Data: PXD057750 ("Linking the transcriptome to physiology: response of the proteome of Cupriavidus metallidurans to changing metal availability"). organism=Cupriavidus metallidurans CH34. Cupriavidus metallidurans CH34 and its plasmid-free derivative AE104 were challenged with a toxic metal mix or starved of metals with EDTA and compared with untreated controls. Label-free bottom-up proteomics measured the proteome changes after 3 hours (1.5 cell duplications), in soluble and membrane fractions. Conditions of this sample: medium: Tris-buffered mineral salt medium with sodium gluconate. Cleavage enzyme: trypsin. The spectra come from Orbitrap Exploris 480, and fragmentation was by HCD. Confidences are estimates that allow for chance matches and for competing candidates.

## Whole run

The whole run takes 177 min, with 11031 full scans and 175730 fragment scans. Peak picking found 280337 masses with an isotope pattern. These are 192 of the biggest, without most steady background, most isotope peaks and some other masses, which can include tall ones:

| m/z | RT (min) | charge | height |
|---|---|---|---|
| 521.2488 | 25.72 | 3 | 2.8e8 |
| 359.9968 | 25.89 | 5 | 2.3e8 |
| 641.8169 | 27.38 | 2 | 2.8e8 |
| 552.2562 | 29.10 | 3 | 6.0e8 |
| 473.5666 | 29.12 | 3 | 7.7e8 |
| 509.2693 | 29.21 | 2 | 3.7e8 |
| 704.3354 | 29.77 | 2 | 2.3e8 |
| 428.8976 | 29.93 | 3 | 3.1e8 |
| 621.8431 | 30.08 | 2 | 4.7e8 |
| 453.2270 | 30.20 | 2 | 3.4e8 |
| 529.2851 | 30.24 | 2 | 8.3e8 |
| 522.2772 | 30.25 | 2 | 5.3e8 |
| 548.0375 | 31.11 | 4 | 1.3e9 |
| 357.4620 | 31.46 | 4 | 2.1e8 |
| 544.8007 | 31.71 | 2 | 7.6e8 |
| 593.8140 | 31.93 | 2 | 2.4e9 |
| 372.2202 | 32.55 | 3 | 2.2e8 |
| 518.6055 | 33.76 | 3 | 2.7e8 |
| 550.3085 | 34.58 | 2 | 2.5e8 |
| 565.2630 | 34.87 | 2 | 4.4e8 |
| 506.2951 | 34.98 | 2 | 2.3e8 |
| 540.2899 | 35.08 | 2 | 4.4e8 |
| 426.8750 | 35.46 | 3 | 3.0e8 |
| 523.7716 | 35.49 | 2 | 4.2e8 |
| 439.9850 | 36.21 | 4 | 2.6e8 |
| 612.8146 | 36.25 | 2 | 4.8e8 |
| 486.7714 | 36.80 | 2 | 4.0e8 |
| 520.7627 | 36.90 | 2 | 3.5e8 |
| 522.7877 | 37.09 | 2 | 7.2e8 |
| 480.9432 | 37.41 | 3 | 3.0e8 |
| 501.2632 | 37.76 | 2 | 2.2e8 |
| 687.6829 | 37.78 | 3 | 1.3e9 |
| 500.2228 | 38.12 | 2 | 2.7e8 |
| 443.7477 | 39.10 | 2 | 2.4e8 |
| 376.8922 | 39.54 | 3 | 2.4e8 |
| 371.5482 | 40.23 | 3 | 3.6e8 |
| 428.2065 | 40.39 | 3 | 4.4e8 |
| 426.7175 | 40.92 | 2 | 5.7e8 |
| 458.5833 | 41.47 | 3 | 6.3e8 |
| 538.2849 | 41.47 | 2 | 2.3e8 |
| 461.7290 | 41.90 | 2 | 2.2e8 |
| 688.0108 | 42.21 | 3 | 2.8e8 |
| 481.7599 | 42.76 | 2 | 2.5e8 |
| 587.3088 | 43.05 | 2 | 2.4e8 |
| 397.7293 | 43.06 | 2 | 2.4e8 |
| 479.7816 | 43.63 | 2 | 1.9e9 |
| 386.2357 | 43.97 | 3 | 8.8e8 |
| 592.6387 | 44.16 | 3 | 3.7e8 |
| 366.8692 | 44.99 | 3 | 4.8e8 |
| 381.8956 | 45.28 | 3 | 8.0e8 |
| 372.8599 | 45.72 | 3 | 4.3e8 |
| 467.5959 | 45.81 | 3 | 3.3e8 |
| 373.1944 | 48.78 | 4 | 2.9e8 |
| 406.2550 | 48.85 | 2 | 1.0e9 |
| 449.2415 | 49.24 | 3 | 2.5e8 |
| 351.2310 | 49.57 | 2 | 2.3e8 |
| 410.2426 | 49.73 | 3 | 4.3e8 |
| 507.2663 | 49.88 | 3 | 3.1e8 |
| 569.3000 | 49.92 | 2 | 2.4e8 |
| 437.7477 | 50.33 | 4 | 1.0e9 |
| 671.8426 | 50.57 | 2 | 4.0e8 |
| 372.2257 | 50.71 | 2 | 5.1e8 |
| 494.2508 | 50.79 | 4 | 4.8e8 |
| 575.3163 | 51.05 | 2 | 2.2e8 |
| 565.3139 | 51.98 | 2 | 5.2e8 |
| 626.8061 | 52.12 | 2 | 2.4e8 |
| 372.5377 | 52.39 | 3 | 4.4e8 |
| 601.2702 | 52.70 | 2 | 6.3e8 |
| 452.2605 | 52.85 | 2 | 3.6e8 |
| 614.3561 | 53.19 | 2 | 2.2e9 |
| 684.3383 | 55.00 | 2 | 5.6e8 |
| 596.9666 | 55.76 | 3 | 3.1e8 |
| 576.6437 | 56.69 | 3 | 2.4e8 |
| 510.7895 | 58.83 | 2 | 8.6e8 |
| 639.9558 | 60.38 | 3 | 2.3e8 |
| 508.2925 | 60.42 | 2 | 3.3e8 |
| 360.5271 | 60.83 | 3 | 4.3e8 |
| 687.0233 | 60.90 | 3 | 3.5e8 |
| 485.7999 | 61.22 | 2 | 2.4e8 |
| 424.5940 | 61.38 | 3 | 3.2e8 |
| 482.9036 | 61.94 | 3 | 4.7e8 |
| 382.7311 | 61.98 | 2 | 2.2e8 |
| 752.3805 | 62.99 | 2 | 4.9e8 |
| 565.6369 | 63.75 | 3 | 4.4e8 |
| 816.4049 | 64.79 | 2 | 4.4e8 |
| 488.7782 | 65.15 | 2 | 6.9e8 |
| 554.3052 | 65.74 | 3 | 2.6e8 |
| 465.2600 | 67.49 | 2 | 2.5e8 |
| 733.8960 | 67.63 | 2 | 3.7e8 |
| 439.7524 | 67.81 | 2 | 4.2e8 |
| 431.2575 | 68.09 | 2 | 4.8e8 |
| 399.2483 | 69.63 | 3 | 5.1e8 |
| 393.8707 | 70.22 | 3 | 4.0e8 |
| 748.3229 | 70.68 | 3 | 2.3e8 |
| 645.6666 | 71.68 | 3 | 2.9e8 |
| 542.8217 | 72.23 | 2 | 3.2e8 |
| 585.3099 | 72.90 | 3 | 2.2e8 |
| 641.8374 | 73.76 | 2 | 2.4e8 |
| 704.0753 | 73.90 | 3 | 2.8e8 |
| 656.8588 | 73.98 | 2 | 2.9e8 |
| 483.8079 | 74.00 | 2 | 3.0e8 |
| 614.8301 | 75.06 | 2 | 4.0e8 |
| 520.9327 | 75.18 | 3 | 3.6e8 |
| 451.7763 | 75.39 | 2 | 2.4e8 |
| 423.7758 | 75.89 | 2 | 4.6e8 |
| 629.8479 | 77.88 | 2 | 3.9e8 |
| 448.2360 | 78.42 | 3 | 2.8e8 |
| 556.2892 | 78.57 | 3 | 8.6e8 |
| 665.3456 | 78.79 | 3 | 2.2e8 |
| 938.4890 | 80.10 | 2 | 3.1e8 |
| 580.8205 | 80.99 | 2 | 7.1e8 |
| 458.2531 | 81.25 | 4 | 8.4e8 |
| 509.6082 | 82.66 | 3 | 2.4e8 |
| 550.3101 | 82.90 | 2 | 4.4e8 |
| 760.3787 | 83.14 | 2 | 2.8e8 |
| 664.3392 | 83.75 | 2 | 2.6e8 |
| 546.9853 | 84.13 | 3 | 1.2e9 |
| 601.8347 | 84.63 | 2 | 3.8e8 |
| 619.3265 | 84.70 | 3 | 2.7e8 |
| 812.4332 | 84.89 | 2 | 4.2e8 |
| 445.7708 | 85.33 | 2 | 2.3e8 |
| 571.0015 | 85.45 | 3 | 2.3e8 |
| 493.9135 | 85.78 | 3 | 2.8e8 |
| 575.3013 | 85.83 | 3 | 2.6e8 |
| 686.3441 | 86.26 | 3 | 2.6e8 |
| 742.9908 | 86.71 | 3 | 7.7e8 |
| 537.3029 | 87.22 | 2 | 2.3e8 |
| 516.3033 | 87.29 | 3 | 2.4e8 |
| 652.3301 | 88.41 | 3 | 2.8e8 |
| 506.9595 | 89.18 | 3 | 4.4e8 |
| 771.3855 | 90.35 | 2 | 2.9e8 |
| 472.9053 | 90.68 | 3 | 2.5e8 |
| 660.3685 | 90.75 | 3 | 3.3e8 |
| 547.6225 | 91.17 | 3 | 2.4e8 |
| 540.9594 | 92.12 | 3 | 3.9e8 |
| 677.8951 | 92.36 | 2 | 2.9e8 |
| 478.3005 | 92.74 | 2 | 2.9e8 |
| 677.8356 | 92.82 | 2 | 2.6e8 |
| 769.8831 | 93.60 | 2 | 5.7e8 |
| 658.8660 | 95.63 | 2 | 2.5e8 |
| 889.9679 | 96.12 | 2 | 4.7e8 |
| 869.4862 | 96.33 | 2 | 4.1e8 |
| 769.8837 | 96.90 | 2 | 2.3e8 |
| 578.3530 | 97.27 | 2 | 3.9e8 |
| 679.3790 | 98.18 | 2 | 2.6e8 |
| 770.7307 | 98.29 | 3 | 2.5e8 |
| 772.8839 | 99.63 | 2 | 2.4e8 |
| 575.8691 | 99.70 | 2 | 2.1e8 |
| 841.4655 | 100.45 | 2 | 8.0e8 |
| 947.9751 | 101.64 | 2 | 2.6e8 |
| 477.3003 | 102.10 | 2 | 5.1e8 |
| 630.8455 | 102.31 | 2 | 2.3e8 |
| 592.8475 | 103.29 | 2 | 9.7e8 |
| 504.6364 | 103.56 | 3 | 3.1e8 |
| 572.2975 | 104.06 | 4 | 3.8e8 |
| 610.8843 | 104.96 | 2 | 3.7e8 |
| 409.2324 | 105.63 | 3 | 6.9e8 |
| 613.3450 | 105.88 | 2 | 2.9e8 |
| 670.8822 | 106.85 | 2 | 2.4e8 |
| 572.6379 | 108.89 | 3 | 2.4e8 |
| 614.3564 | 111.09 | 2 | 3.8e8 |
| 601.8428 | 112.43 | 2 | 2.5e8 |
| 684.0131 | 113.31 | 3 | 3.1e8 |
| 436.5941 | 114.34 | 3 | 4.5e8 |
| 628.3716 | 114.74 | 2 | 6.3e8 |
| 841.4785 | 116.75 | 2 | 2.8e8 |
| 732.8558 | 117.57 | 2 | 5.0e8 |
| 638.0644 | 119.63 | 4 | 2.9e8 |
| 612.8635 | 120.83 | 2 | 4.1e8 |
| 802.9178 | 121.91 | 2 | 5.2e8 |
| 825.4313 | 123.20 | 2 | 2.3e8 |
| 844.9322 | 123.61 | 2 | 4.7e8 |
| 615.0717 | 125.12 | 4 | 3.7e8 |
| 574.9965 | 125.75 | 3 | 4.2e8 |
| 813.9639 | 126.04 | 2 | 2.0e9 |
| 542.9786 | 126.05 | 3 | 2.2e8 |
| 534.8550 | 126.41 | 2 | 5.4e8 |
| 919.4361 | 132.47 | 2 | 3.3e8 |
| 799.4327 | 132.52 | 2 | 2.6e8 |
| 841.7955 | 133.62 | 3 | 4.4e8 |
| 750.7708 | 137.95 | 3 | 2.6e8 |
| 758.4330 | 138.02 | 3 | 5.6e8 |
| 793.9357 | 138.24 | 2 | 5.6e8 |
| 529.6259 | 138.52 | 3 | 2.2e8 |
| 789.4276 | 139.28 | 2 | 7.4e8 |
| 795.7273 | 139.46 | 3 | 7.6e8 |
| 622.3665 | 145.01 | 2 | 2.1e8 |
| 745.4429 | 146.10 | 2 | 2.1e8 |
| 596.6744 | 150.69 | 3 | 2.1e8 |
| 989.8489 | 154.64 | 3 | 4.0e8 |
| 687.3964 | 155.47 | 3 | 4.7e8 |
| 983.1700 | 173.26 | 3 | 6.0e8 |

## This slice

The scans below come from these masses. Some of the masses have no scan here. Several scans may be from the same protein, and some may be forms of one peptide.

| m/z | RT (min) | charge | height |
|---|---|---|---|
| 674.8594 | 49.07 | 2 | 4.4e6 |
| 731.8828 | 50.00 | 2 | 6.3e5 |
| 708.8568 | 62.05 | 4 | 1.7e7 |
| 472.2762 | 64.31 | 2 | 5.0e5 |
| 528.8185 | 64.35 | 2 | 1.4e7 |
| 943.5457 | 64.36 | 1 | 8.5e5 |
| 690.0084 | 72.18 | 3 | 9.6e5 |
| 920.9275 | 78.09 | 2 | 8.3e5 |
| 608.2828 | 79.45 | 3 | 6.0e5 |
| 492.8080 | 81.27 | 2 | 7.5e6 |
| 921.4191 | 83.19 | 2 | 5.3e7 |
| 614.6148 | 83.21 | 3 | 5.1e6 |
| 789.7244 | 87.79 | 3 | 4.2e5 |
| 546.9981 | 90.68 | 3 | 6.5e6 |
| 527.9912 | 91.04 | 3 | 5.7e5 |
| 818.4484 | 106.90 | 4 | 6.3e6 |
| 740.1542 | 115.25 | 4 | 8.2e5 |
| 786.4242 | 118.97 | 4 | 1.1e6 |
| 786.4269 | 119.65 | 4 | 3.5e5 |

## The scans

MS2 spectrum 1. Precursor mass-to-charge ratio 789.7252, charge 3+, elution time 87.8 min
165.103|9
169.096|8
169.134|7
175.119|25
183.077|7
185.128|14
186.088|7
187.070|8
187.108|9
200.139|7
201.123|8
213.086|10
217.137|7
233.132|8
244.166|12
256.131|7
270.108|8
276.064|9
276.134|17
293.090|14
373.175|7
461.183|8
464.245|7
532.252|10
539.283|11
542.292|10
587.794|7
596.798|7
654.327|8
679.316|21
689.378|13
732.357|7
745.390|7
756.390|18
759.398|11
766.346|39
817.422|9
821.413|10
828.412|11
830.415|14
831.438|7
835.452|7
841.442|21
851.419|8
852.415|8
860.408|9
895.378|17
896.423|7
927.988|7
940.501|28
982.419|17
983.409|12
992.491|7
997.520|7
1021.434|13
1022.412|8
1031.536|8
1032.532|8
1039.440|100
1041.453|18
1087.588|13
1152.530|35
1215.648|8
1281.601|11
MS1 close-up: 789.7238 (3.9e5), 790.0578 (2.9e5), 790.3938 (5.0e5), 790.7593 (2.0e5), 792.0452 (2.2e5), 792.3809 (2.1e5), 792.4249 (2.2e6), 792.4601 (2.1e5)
Identified fragments: y1 at 175.12 | b2 at 185.13 | int. AN[+0.9840] at 187.07 | int. FQ at 276.13 | y4 at 532.25 | y5 at 679.32 | y6 at 766.35 | b8 at 841.44 | y7 at 895.38 | b9 at 940.50 | y8 at 982.42 | y9-H2O at 1021.43 | y9-NH3 at 1022.41 | y9 at 1039.44 | b10 at 1087.59 | y10 at 1152.53 | b11 at 1215.65
Sequence: IAN[+0.9840]VKGEQVFQIGSESFNNER
How sure: 75%
Close rivals: IANVKGEQ[+0.9840]VFQIGSESFNNER (confidence 20%)
Same sequence; the site is what is uncertain.
Protein: Periplasmic L-asparaginase II (ansB, Q1LN10)

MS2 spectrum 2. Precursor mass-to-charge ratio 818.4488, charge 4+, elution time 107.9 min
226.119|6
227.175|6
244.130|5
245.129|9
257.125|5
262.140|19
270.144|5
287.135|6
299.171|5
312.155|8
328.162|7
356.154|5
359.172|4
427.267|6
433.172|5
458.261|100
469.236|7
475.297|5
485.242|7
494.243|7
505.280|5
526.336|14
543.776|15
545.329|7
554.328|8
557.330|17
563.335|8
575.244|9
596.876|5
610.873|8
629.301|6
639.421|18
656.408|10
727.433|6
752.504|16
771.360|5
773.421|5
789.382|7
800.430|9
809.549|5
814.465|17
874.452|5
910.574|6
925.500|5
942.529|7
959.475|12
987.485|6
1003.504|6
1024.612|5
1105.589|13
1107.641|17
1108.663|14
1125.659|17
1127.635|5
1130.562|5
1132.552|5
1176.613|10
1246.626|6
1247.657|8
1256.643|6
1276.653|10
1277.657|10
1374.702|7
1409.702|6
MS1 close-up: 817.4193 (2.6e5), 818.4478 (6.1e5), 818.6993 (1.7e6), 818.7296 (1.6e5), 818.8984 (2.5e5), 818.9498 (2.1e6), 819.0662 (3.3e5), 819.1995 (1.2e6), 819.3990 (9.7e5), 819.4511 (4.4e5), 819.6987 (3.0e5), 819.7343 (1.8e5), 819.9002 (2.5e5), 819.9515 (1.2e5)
Identified fragments: int. II at 227.18 | y2-H2O at 244.13 | int. AGAG at 257.13 | y2 at 262.14 | int. ATN at 287.14 | int. ANI at 299.17 | int. PVD at 312.16 | b4 at 427.27 | y4 at 458.26 | b10-H2O 2+ at 475.30 | b5 at 526.34 | b12-H2O 2+ at 554.33 | y5 at 557.33 | b12 2+ at 563.34 | b13-H2O 2+ at 610.87 | b6 at 639.42 | y6 at 656.41 | y7 at 727.43 | b7 at 752.50 | y8 at 814.47 | b9 at 910.57 | y9-NH3 at 925.50 | y9 at 942.53 | b11 at 1024.61 | y10 at 1105.59 | b12-H2O at 1107.64 | b12 at 1125.66 | y11 at 1176.61 | y12 at 1247.66
Sequence: KANIVIIGTGGTIAGAGAAATNTAAYQSAVVPVDK
How sure: 99%
Protein: Periplasmic L-asparaginase II (ansB, Q1LN10)

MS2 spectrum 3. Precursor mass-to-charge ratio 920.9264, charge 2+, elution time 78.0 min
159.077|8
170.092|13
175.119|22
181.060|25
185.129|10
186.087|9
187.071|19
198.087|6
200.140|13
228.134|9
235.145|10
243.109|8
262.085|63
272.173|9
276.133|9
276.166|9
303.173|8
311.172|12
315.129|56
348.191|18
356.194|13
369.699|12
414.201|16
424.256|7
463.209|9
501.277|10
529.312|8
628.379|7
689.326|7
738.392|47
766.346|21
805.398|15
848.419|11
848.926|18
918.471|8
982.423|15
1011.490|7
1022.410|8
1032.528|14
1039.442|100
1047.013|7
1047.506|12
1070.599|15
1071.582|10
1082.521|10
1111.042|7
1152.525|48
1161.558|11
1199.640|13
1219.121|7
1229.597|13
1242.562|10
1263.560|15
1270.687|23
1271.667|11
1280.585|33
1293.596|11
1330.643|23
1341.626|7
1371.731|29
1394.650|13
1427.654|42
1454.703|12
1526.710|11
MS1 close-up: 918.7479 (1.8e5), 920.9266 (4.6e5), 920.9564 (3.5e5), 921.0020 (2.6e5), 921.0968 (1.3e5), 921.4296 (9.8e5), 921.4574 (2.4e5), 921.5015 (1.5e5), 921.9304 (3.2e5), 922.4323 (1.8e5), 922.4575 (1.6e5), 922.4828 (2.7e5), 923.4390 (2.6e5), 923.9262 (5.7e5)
Identified fragments: a2 at 159.08 | y1 at 175.12 | b2 at 187.07 | b3 at 315.13 | b4 at 414.20 | b6 at 689.33 | y6 at 766.35 | y8 at 982.42 | y9-NH3 at 1022.41 | y9 at 1039.44 | y10 at 1152.53 | y11-NH3 at 1263.56 | y11 at 1280.59 | y12 at 1427.65 | y13 at 1526.71
Sequence: GEQVFQIGSESFNNER
How sure: 99%
Protein: Periplasmic L-asparaginase II (ansB, Q1LN10)
Probably co-isolated: IAYVTGGM[+15.9949]GGIGTAIC[+57.0215]QR/2 at m/z 920.96, with b2 at 185.13 | b3 at 348.19 | y3 at 463.21 | y7 at 805.40 | y10 at 1032.53 | y13 at 1293.60 | y14 at 1394.65

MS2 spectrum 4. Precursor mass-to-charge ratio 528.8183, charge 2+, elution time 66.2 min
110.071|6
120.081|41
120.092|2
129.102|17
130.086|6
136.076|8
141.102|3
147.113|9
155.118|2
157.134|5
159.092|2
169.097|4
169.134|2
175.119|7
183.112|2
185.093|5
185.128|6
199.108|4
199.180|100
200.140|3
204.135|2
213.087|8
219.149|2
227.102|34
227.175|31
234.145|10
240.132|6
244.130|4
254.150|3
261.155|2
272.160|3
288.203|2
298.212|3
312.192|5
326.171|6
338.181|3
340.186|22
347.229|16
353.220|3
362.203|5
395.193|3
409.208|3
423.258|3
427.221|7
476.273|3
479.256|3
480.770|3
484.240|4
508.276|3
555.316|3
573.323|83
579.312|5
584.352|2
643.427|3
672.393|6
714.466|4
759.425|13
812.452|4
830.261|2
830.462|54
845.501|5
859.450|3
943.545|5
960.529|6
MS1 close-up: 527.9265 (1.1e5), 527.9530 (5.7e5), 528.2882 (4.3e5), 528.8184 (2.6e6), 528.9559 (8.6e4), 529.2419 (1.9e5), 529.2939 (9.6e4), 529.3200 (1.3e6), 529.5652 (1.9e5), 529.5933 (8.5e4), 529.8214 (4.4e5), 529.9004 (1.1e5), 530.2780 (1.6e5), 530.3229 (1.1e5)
Identified fragments: y1-H2O at 129.10 | y1-NH3 at 130.09 | y1 at 147.11 | int. IA-CO at 157.13 | int. IA at 185.13 | int. PE-CO at 199.11 | a2 at 199.18 | int. PE at 227.10 | b2 at 227.18 | y2 at 234.15 | int. IAS-H2O at 254.15 | int. IAS at 272.16 | b3 at 298.21 | int. VPE at 326.17 | int. PEI at 340.19 | y3 at 347.23 | int. PEIS at 427.22 | y4 at 476.27 | y5-H2O at 555.32 | y5 at 573.32 | y6 at 672.39 | y7 at 759.43 | y8-H2O at 812.45 | y8 at 830.46 | y9 at 943.55
Sequence: IIASVPEISK
How sure: 99%
Protein: Periplasmic L-asparaginase II (ansB, Q1LN10)

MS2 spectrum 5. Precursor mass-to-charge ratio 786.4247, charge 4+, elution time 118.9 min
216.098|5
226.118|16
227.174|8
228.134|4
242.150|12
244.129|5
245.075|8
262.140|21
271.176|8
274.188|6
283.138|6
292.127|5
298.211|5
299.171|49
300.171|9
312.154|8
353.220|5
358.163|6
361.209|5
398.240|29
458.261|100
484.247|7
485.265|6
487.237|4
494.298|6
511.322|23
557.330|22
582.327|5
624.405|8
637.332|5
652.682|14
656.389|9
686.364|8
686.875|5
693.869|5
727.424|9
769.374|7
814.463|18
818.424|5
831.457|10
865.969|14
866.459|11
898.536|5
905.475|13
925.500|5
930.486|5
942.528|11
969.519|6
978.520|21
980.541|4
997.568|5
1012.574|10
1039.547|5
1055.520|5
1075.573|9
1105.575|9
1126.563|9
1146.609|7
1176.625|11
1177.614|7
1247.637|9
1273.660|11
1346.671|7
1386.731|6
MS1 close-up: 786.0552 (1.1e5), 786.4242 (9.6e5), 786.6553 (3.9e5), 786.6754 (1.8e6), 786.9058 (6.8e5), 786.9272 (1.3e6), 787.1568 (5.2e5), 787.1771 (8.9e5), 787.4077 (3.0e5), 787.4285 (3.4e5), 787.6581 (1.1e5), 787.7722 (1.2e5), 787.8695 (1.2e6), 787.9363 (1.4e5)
Relative to scan 2, the neutral mass is about 128.10 Da lighter. Shared peaks include scan 2's y2, y4, y5, y7, y8, y9, y10 and y11. Shifted by that mass: that scan's b4 to 299.17 (b3 here), b5 to 398.24 (b4 here), b6 to 511.32 (b5 here), b7 to 624.41 (b6 here), b12 to 997.57 (b11 here).
Identified fragments: int. TN at 216.10 | int. II at 227.17 | int. NI at 228.13 | int. IAG at 242.15 | y2-H2O at 244.13 | y2 at 262.14 | a3 at 271.18 | int. YQ at 292.13 | b3 at 299.17 | int. PVD at 312.15 | y3 at 361.21 | b4 at 398.24 | y4 at 458.26 | b5-NH3 at 494.30 | b5 at 511.32 | y5 at 557.33 | b6 at 624.41 | y6 at 656.39 | y7 at 727.42 | y8 at 814.46 | y9-NH3 at 925.50 | y9 at 942.53 | b11-NH3 at 980.54 | b11 at 997.57 | y10 at 1105.58 | y11 at 1176.63
Sequence: ANIVIIGTGGTIAGAGAAATNTAAYQSAVVPVDK
How sure: 90%
Protein: Periplasmic L-asparaginase II (ansB, Q1LN10)

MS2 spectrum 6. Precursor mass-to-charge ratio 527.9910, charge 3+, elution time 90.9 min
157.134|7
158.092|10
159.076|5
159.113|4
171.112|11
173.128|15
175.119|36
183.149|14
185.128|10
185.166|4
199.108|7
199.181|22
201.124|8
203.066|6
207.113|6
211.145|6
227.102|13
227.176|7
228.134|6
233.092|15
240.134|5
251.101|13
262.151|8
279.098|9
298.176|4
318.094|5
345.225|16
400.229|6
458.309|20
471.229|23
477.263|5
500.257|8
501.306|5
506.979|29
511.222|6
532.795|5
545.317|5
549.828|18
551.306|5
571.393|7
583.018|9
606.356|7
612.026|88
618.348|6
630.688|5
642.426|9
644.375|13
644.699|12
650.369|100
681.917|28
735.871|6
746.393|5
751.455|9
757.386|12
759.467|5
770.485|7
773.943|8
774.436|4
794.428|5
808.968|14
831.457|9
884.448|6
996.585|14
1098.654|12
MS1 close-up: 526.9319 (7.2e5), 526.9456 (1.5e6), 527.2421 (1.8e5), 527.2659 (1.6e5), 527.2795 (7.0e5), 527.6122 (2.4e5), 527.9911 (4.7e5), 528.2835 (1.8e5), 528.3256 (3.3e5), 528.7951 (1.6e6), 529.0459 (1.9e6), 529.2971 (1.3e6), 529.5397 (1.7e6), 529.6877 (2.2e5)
Compared with scan 4, this peptide measures about 525.33 Da heavier. The peaks in common include that scan's b2. Moved by the same mass: scan 4's y2 to 759.47 (y7 here), y5 to 1098.65 (y10 here).
Identified fragments: a2 at 199.18 | b2 at 227.18 | y9 2+ at 501.31 | y10 2+ at 549.83 | y7 at 759.47 | y10 at 1098.65
Sequence: IIASVPEISKIANVK
How sure: 90%
Protein: Periplasmic L-asparaginase II (ansB, Q1LN10)
Probably co-isolated: YDSLDRPLRPEQAILGLR/4 at m/z 528.80, with y1 at 175.12 | b2 at 279.10 | y3 at 345.23 | y4 at 458.31 | y5 at 571.39 | y6 at 642.43 | y7 at 770.49 | y9 at 996.59

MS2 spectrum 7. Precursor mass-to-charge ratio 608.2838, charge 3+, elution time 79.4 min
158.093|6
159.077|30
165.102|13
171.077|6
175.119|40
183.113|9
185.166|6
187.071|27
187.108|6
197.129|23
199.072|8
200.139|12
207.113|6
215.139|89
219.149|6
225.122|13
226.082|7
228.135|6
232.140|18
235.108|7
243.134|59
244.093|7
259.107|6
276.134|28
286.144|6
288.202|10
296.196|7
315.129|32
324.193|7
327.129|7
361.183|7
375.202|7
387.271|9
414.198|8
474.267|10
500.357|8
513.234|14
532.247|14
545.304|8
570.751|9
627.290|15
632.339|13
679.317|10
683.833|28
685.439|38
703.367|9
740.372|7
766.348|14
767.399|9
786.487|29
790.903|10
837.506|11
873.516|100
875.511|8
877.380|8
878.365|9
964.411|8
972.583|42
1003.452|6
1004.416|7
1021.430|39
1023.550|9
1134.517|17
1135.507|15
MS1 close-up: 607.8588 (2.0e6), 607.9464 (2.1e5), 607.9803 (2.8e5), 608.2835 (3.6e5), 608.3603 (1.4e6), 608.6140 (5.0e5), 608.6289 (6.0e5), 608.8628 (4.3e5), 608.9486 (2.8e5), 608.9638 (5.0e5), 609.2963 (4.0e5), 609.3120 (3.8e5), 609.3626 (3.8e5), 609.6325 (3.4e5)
Against scan 3, the neutral mass is about 18.01 Da lighter. The peaks in common include scan 3's b2, b3, b4, y1 and y6. Shifted by that mass: that scan's y8 to 964.41, y9 to 1021.43, y10 to 1134.52.
Identified fragments: y1-NH3 at 158.09 | a2 at 159.08 | y1 at 175.12 | b2 at 187.07 | b3 at 315.13 | int. QVF at 375.20 | b4 at 414.20 | y4 at 532.25 | y5 at 679.32 | y6 at 766.35 | y7-H2O at 877.38 | y7-NH3 at 878.37 | y8 at 964.41 | y9 at 1021.43 | y10 at 1134.52
Sequence: GEQVFQIGS[-18.0106]ESFNNER
How sure: 55%
Close rivals: GEQVFQIGSE[-18.0106]SFNNER (confidence 35%)
Same sequence; the site is what is uncertain.
Protein: Periplasmic L-asparaginase II (ansB, Q1LN10)

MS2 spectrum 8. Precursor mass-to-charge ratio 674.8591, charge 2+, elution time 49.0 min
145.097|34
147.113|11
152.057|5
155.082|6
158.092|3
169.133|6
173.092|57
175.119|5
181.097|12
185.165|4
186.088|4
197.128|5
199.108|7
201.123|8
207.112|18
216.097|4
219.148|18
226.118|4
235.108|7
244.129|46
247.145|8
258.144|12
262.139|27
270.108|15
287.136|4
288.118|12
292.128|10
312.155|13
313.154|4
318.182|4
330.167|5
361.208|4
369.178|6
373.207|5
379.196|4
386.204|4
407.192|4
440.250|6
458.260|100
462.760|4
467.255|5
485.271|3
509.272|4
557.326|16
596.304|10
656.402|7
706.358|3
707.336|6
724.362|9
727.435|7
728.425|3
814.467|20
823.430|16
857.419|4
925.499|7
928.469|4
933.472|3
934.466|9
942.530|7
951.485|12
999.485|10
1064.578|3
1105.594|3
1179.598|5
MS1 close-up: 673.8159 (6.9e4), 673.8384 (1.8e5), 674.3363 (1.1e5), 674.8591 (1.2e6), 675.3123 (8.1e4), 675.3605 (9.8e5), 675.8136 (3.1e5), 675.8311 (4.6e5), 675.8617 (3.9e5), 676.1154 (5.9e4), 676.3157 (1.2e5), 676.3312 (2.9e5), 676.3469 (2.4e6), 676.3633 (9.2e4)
Relative to scan 5, this peptide measures about 1793.97 Da lighter. Shared peaks include scan 5's y3, y4, y5, y6, y7, y8, y9 and y10.
Identified fragments: a2 at 145.10 | y1 at 147.11 | b2-H2O at 155.08 | int. VP-CO at 169.13 | b2 at 173.09 | int. VP at 197.13 | int. AY-CO at 207.11 | int. QS at 216.10 | b3-H2O at 226.12 | int. AY at 235.11 | b3 at 244.13 | int. SAV at 258.14 | y2 at 262.14 | int. QSA at 287.14 | int. YQ at 292.13 | int. PVD at 312.16 | y3 at 361.21 | a4 at 379.20 | int. QSAV at 386.20 | b4 at 407.19 | y4-H2O at 440.25 | y4 at 458.26 | y9-H2O 2+ at 462.76 | y5 at 557.33 | y6 at 656.40 | y7 at 727.44 | y8 at 814.47 | y9-NH3 at 925.50 | y9 at 942.53 | y10 at 1105.59
Sequence: TAAYQSAVVPVDK
How sure: 99%
Protein: Periplasmic L-asparaginase II (ansB, Q1LN10)

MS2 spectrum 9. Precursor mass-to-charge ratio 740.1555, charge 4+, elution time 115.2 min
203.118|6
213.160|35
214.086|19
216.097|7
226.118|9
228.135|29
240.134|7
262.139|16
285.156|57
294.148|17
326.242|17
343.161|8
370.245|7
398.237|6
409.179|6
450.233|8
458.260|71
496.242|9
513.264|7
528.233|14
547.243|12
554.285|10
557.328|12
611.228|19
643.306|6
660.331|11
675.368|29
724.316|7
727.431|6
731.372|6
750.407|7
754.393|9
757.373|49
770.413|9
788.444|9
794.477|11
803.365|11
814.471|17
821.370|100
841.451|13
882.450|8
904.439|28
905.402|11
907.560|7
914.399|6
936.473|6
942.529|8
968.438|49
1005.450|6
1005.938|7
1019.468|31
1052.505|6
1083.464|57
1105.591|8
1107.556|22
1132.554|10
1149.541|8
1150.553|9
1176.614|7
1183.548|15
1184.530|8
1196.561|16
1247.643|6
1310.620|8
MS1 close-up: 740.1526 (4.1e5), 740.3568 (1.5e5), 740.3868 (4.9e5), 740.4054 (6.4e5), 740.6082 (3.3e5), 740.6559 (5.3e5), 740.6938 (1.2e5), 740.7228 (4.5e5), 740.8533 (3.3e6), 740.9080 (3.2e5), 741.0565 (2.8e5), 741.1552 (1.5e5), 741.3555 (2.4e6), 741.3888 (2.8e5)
Relative to scan 5, this peptide measures about 185.08 Da lighter. Shared peaks include that scan's y2, y4, y5, y7, y8, y9, y10 and y11. Shifted by that mass: that scan's b4 to 213.16 (b2 here), b5 to 326.24 (b3 here).
Identified fragments: b2 at 213.16 | int. GTG at 216.10 | y2 at 262.14 | b3 at 326.24 | y4 at 458.26 | y5 at 557.33 | y7 at 727.43 | b9-H2O at 794.48 | y8 at 814.47 | b10-H2O at 907.56 | y9 at 942.53 | y10 at 1105.59 | y11 at 1176.61 | y12 at 1247.64
Sequence: IVIIGTGGTIAGAGAAATNTAAYQSAVVPVDK
How sure: 90%
Protein: Periplasmic L-asparaginase II (ansB, Q1LN10)

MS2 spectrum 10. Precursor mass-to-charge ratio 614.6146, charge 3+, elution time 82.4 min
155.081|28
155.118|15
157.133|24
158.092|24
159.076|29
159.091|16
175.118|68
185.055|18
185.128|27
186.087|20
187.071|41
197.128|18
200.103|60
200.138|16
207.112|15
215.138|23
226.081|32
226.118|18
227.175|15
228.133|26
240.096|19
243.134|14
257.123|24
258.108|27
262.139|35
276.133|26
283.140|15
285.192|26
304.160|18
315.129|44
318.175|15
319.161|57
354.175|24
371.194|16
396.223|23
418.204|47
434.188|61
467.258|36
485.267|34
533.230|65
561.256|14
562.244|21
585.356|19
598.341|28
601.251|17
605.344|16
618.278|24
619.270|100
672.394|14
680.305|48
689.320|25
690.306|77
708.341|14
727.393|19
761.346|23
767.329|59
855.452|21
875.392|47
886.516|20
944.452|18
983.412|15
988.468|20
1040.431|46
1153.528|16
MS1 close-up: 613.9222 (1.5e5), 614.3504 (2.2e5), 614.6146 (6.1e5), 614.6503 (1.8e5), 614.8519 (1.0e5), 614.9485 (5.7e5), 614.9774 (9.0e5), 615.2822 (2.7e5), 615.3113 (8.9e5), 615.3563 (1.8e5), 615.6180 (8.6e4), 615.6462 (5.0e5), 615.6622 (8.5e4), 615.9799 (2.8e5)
Compared with scan 3, the neutral mass is about 0.98 Da heavier. The peaks in common include that scan's b2, b3, b6 and y1. Shifted by that mass: that scan's y6 to 767.33, y8 to 983.41, y9 to 1040.43, y10 to 1153.53.
Identified fragments: y1-NH3 at 158.09 | a2 at 159.08 | y1 at 175.12 | b2 at 187.07 | y2 at 304.16 | b3 at 315.13 | y3 at 418.20 | y4 at 533.23 | b5 at 561.26 | y5 at 680.31 | b6 at 689.32 | y6 at 767.33 | y8 at 983.41 | y9 at 1040.43 | y10 at 1153.53
Sequence: GEQVFQIGSESFN[+0.9840]NER
How sure: 95%
Close rivals: GEQVFQIGSESFNN[+0.9840]ER (confidence 5%)
Same sequence; the site is what is uncertain.
Protein: Periplasmic L-asparaginase II (ansB, Q1LN10)

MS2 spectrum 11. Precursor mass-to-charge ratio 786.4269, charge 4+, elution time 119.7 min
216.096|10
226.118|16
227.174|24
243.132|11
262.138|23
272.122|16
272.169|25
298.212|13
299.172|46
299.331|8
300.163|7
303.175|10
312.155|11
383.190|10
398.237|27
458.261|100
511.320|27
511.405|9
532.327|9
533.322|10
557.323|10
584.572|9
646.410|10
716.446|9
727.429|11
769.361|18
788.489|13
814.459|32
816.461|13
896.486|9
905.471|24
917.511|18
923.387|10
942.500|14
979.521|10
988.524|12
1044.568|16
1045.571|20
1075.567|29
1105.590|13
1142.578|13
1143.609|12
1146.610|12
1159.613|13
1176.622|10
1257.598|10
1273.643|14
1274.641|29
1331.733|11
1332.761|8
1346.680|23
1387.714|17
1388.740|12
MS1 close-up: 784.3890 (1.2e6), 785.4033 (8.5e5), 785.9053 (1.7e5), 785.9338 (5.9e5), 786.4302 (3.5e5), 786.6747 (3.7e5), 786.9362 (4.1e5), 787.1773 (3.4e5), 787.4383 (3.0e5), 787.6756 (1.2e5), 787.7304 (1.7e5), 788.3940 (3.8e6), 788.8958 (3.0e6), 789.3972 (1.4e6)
The same precursor as scan 5. Recurring here: that scan's b5, y2, y4, y5, y7, y8, y10 and y11.
Identified fragments: int. GTG at 216.10 | y2 at 262.14 | b3 at 299.17 | int. PVD at 312.16 | b4 at 398.24 | y4 at 458.26 | b5 at 511.32 | y5 at 557.32 | y7 at 727.43 | y8 at 814.46 | y10 at 1105.59 | y11-NH3 at 1159.61 | y11 at 1176.62
Sequence: ANIVIIGTGGTIAGAGAAATNTAAYQSAVVPVDK
How sure: 90%
Protein: Periplasmic L-asparaginase II (ansB, Q1LN10)

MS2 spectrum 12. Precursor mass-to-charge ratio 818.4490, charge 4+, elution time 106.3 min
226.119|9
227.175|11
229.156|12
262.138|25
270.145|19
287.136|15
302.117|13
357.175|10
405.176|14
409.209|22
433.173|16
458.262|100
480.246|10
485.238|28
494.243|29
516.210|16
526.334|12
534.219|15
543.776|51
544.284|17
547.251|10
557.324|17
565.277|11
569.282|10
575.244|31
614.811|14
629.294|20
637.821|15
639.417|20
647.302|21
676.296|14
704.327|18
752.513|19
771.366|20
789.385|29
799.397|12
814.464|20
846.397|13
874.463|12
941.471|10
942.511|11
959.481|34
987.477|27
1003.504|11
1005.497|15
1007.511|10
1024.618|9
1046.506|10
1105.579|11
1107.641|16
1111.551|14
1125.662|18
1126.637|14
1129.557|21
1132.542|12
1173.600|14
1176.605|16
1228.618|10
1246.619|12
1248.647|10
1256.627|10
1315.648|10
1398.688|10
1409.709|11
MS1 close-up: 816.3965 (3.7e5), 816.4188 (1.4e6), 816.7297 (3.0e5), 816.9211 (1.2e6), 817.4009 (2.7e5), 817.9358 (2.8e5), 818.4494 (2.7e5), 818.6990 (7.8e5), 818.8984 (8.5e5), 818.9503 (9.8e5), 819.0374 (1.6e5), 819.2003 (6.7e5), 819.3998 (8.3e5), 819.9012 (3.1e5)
The same precursor as scan 2, but 2 min earlier. Recurring here: scan 2's b12, y2, y4, y5, y8, y9, y10 and y11.
Identified fragments: y2 at 262.14 | int. ATN at 287.14 | y4 at 458.26 | b5 at 526.33 | y10-H2O 2+ at 544.28 | y5 at 557.32 | b6 at 639.42 | b7 at 752.51 | y8 at 814.46 | y9 at 942.51 | b11 at 1024.62 | y10 at 1105.58 | b12-H2O at 1107.64 | b12 at 1125.66 | y11 at 1176.61
Sequence: KANIVIIGTGGTIAGAGAAATNTAAYQSAVVPVDK
How sure: 90%
Protein: Periplasmic L-asparaginase II (ansB, Q1LN10)

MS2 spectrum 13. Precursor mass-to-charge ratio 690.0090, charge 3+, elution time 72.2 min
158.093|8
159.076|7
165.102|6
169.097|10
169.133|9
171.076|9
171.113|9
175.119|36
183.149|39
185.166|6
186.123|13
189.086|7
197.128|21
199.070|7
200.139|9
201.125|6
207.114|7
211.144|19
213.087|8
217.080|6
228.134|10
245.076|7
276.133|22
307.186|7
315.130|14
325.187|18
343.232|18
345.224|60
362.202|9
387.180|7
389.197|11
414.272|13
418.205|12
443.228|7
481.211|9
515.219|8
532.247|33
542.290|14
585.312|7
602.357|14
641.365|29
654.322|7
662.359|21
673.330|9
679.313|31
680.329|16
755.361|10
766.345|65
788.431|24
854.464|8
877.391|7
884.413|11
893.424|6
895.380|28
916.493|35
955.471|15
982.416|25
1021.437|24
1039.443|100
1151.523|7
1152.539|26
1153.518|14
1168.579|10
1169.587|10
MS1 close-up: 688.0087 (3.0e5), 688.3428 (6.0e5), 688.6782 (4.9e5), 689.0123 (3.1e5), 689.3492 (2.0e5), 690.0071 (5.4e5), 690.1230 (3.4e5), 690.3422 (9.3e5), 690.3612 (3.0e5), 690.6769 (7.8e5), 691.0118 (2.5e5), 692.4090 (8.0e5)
Compared with scan 3, the neutral mass is about 227.17 Da heavier. Shared peaks include that scan's y1, y6, y8, y9 and y10. Moved by the same mass: that scan's b3 to 542.29 (b5 here), b4 to 641.37 (b6 here), b6 to 916.49 (b8 here).
Identified fragments: y1-NH3 at 158.09 | int. IG at 171.11 | y1 at 175.12 | int. KG at 186.12 | int. SE-CO at 189.09 | int. SE-H2O at 199.07 | int. QV-CO at 200.14 | b2-NH3 at 211.14 | int. SE at 217.08 | int. QV at 228.13 | int. FQ at 276.13 | int. GEQ at 315.13 | y3 at 418.21 | int. KGEQ at 443.23 | y4-NH3 at 515.22 | y4 at 532.25 | b5 at 542.29 | b6 at 641.37 | y5 at 679.31 | y13-NH3 2+ at 755.36 | y6 at 766.35 | b7 at 788.43 | y7-H2O at 877.39 | y7 at 895.38 | b8 at 916.49 | y8 at 982.42 | y9-H2O at 1021.44 | y9 at 1039.44 | y10 at 1152.54
Sequence: VKGEQVFQIGSESFNNER
How sure: 99%
Protein: Periplasmic L-asparaginase II (ansB, Q1LN10)

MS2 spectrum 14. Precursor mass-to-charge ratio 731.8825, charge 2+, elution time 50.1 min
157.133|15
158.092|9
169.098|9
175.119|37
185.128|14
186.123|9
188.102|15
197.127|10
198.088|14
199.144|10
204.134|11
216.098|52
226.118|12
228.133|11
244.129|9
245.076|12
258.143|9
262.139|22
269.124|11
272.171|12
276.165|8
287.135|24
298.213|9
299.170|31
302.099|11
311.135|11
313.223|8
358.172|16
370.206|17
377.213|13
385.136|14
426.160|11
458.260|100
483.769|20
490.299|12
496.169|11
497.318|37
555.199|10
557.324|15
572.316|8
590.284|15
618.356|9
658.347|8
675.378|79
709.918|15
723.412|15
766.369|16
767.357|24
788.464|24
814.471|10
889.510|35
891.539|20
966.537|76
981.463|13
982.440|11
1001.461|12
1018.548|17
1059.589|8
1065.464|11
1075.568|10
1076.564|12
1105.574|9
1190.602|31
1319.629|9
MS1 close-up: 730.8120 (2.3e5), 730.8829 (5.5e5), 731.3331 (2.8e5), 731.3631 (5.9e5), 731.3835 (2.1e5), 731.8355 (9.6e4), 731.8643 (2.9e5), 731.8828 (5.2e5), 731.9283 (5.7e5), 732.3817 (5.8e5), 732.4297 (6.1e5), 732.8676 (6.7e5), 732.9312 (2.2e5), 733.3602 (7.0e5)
Against scan 8, the neutral mass is about 114.05 Da heavier. Shared peaks include that scan's y2, y4, y5 and y8. Moved by the same mass: that scan's b2 to 287.14 (b3 here), b3 to 358.17 (b4 here).
Identified fragments: a2 at 188.10 | b2-H2O at 198.09 | b2 at 216.10 | y2-H2O at 244.13 | int. SAV at 258.14 | y2 at 262.14 | b3-H2O at 269.12 | b3 at 287.14 | b4 at 358.17 | y4 at 458.26 | y5 at 557.32 | y8 at 814.47
Sequence: NTAAYQSAVVPVDK
How sure: 99%
Protein: Periplasmic L-asparaginase II (ansB, Q1LN10)

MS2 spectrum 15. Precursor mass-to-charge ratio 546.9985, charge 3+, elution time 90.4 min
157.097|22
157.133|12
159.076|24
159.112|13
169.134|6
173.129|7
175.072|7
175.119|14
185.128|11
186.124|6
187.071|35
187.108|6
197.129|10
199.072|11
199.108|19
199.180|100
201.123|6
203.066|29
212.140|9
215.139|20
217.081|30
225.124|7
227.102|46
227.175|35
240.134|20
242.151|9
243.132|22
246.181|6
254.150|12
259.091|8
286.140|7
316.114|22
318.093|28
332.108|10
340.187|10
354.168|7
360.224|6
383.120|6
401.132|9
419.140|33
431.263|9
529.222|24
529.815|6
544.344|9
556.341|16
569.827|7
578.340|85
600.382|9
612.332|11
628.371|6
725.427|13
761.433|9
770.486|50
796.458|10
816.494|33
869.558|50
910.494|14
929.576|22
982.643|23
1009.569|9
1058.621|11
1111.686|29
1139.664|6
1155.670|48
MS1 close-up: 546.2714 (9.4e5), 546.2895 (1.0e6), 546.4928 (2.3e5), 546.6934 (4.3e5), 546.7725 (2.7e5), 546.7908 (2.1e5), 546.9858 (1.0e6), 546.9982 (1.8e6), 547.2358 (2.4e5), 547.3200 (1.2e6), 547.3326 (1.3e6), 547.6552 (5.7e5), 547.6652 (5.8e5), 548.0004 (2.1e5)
Against scan 6, the neutral mass is about 57.02 Da heavier. The peaks in common include scan 6's b2. Shifted by that mass, divided by the ion's charge: that scan's y7 to 816.49, y9 2+ to 529.82, y10 to 1155.67, y10 2+ to 578.34.
Identified fragments: a2 at 199.18 | b2 at 227.18 | y2 at 246.18 | int. PEI at 340.19 | y3 at 360.22 | y4 at 431.26 | y9 2+ at 529.82 | y5 at 544.34 | y10-NH3 2+ at 569.83 | y10 2+ at 578.34 | int. PEISK[+57.0215] at 612.33 | y7 at 816.49 | y8 at 929.58 | y9 at 1058.62 | y10 at 1155.67
Sequence: IIASVPEISK[+57.0215]IANVK
How sure: 75%
Protein: Periplasmic L-asparaginase II (ansB, Q1LN10), if the peptide is right

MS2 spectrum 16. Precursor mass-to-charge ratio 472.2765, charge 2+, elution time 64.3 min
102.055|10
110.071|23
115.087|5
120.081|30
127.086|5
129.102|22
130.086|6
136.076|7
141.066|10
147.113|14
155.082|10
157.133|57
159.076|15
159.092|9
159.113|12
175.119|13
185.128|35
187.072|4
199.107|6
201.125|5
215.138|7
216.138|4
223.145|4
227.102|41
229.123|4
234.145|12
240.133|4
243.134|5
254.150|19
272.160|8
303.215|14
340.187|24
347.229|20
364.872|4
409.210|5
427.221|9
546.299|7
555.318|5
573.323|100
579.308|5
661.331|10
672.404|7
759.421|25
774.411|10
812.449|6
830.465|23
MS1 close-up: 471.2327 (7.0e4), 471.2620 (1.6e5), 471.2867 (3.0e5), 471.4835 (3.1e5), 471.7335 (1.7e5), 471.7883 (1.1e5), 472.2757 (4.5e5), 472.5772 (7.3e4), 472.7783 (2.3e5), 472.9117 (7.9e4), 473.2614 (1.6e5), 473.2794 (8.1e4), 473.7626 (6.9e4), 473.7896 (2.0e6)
Compared with scan 4, this peptide measures about 113.08 Da lighter. Recurring here: that scan's y1, y2, y3, y5, y7 and y8. Shifted by that mass: that scan's b3 to 185.13 (b2 here).
Identified fragments: immonium E at 102.06 | y1-H2O at 129.10 | y1-NH3 at 130.09 | int. AS-H2O at 141.07 | y1 at 147.11 | a2 at 157.13 | int. AS at 159.08 | b2 at 185.13 | int. PE-CO at 199.11 | int. IS at 201.13 | int. EI-CO at 215.14 | y2-H2O at 216.14 | int. PE at 227.10 | y2 at 234.15 | int. EI at 243.13 | b3-H2O at 254.15 | b3 at 272.16 | int. PEI at 340.19 | y3 at 347.23 | int. PEIS at 427.22 | y5-H2O at 555.32 | y5 at 573.32 | b6-H2O at 579.31 | y7 at 759.42 | y8-H2O at 812.45 | y8 at 830.47
Sequence: IASVPEISK
How sure: 99%
Protein: Periplasmic L-asparaginase II (ansB, Q1LN10)

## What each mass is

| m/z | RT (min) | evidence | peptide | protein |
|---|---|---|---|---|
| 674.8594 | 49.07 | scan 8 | TAAYQSAVVPVDK | ansB |
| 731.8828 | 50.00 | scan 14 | NTAAYQSAVVPVDK | ansB |
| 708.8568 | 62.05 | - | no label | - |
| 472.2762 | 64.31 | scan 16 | IASVPEISK | ansB |
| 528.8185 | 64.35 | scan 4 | IIASVPEISK | ansB |
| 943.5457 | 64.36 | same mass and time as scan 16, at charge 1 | IASVPEISK | ansB |
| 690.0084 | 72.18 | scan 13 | VKGEQVFQIGSESFNNER | ansB |
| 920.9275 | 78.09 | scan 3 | GEQVFQIGSESFNNER | ansB |
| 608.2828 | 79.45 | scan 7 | GEQVFQIGS[-18.0106]ESFNNER (site uncertain) | ansB |
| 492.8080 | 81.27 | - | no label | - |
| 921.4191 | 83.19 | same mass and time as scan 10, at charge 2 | GEQVFQIGSESFN[+0.9840]NER (site uncertain) | ansB |
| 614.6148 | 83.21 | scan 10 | GEQVFQIGSESFN[+0.9840]NER (site uncertain) | ansB |
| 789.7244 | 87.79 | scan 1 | IAN[+0.9840]VKGEQVFQIGSESFNNER (site uncertain) | ansB |
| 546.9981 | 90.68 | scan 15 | IIASVPEISK[+57.0215]IANVK (uncertain) | ansB, if the peptide is right |
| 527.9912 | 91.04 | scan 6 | IIASVPEISKIANVK | ansB |
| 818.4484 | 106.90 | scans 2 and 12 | KANIVIIGTGGTIAGAGAAATNTAAYQSAVVPVDK | ansB |
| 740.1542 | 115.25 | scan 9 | IVIIGTGGTIAGAGAAATNTAAYQSAVVPVDK | ansB |
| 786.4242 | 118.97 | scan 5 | ANIVIIGTGGTIAGAGAAATNTAAYQSAVVPVDK | ansB |
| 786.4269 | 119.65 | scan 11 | ANIVIIGTGGTIAGAGAAATNTAAYQSAVVPVDK | ansB |

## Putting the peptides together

- Scans 1, 2, 3, 4, 5, 6, 7, 8, 9, 10, 11, 12, 13, 14 and 16: 11 peptides of Periplasmic L-asparaginase II (ansB, Q1LN10). These scans cover residues 48-113 of its 375 residues. Scan 15 may belong here too.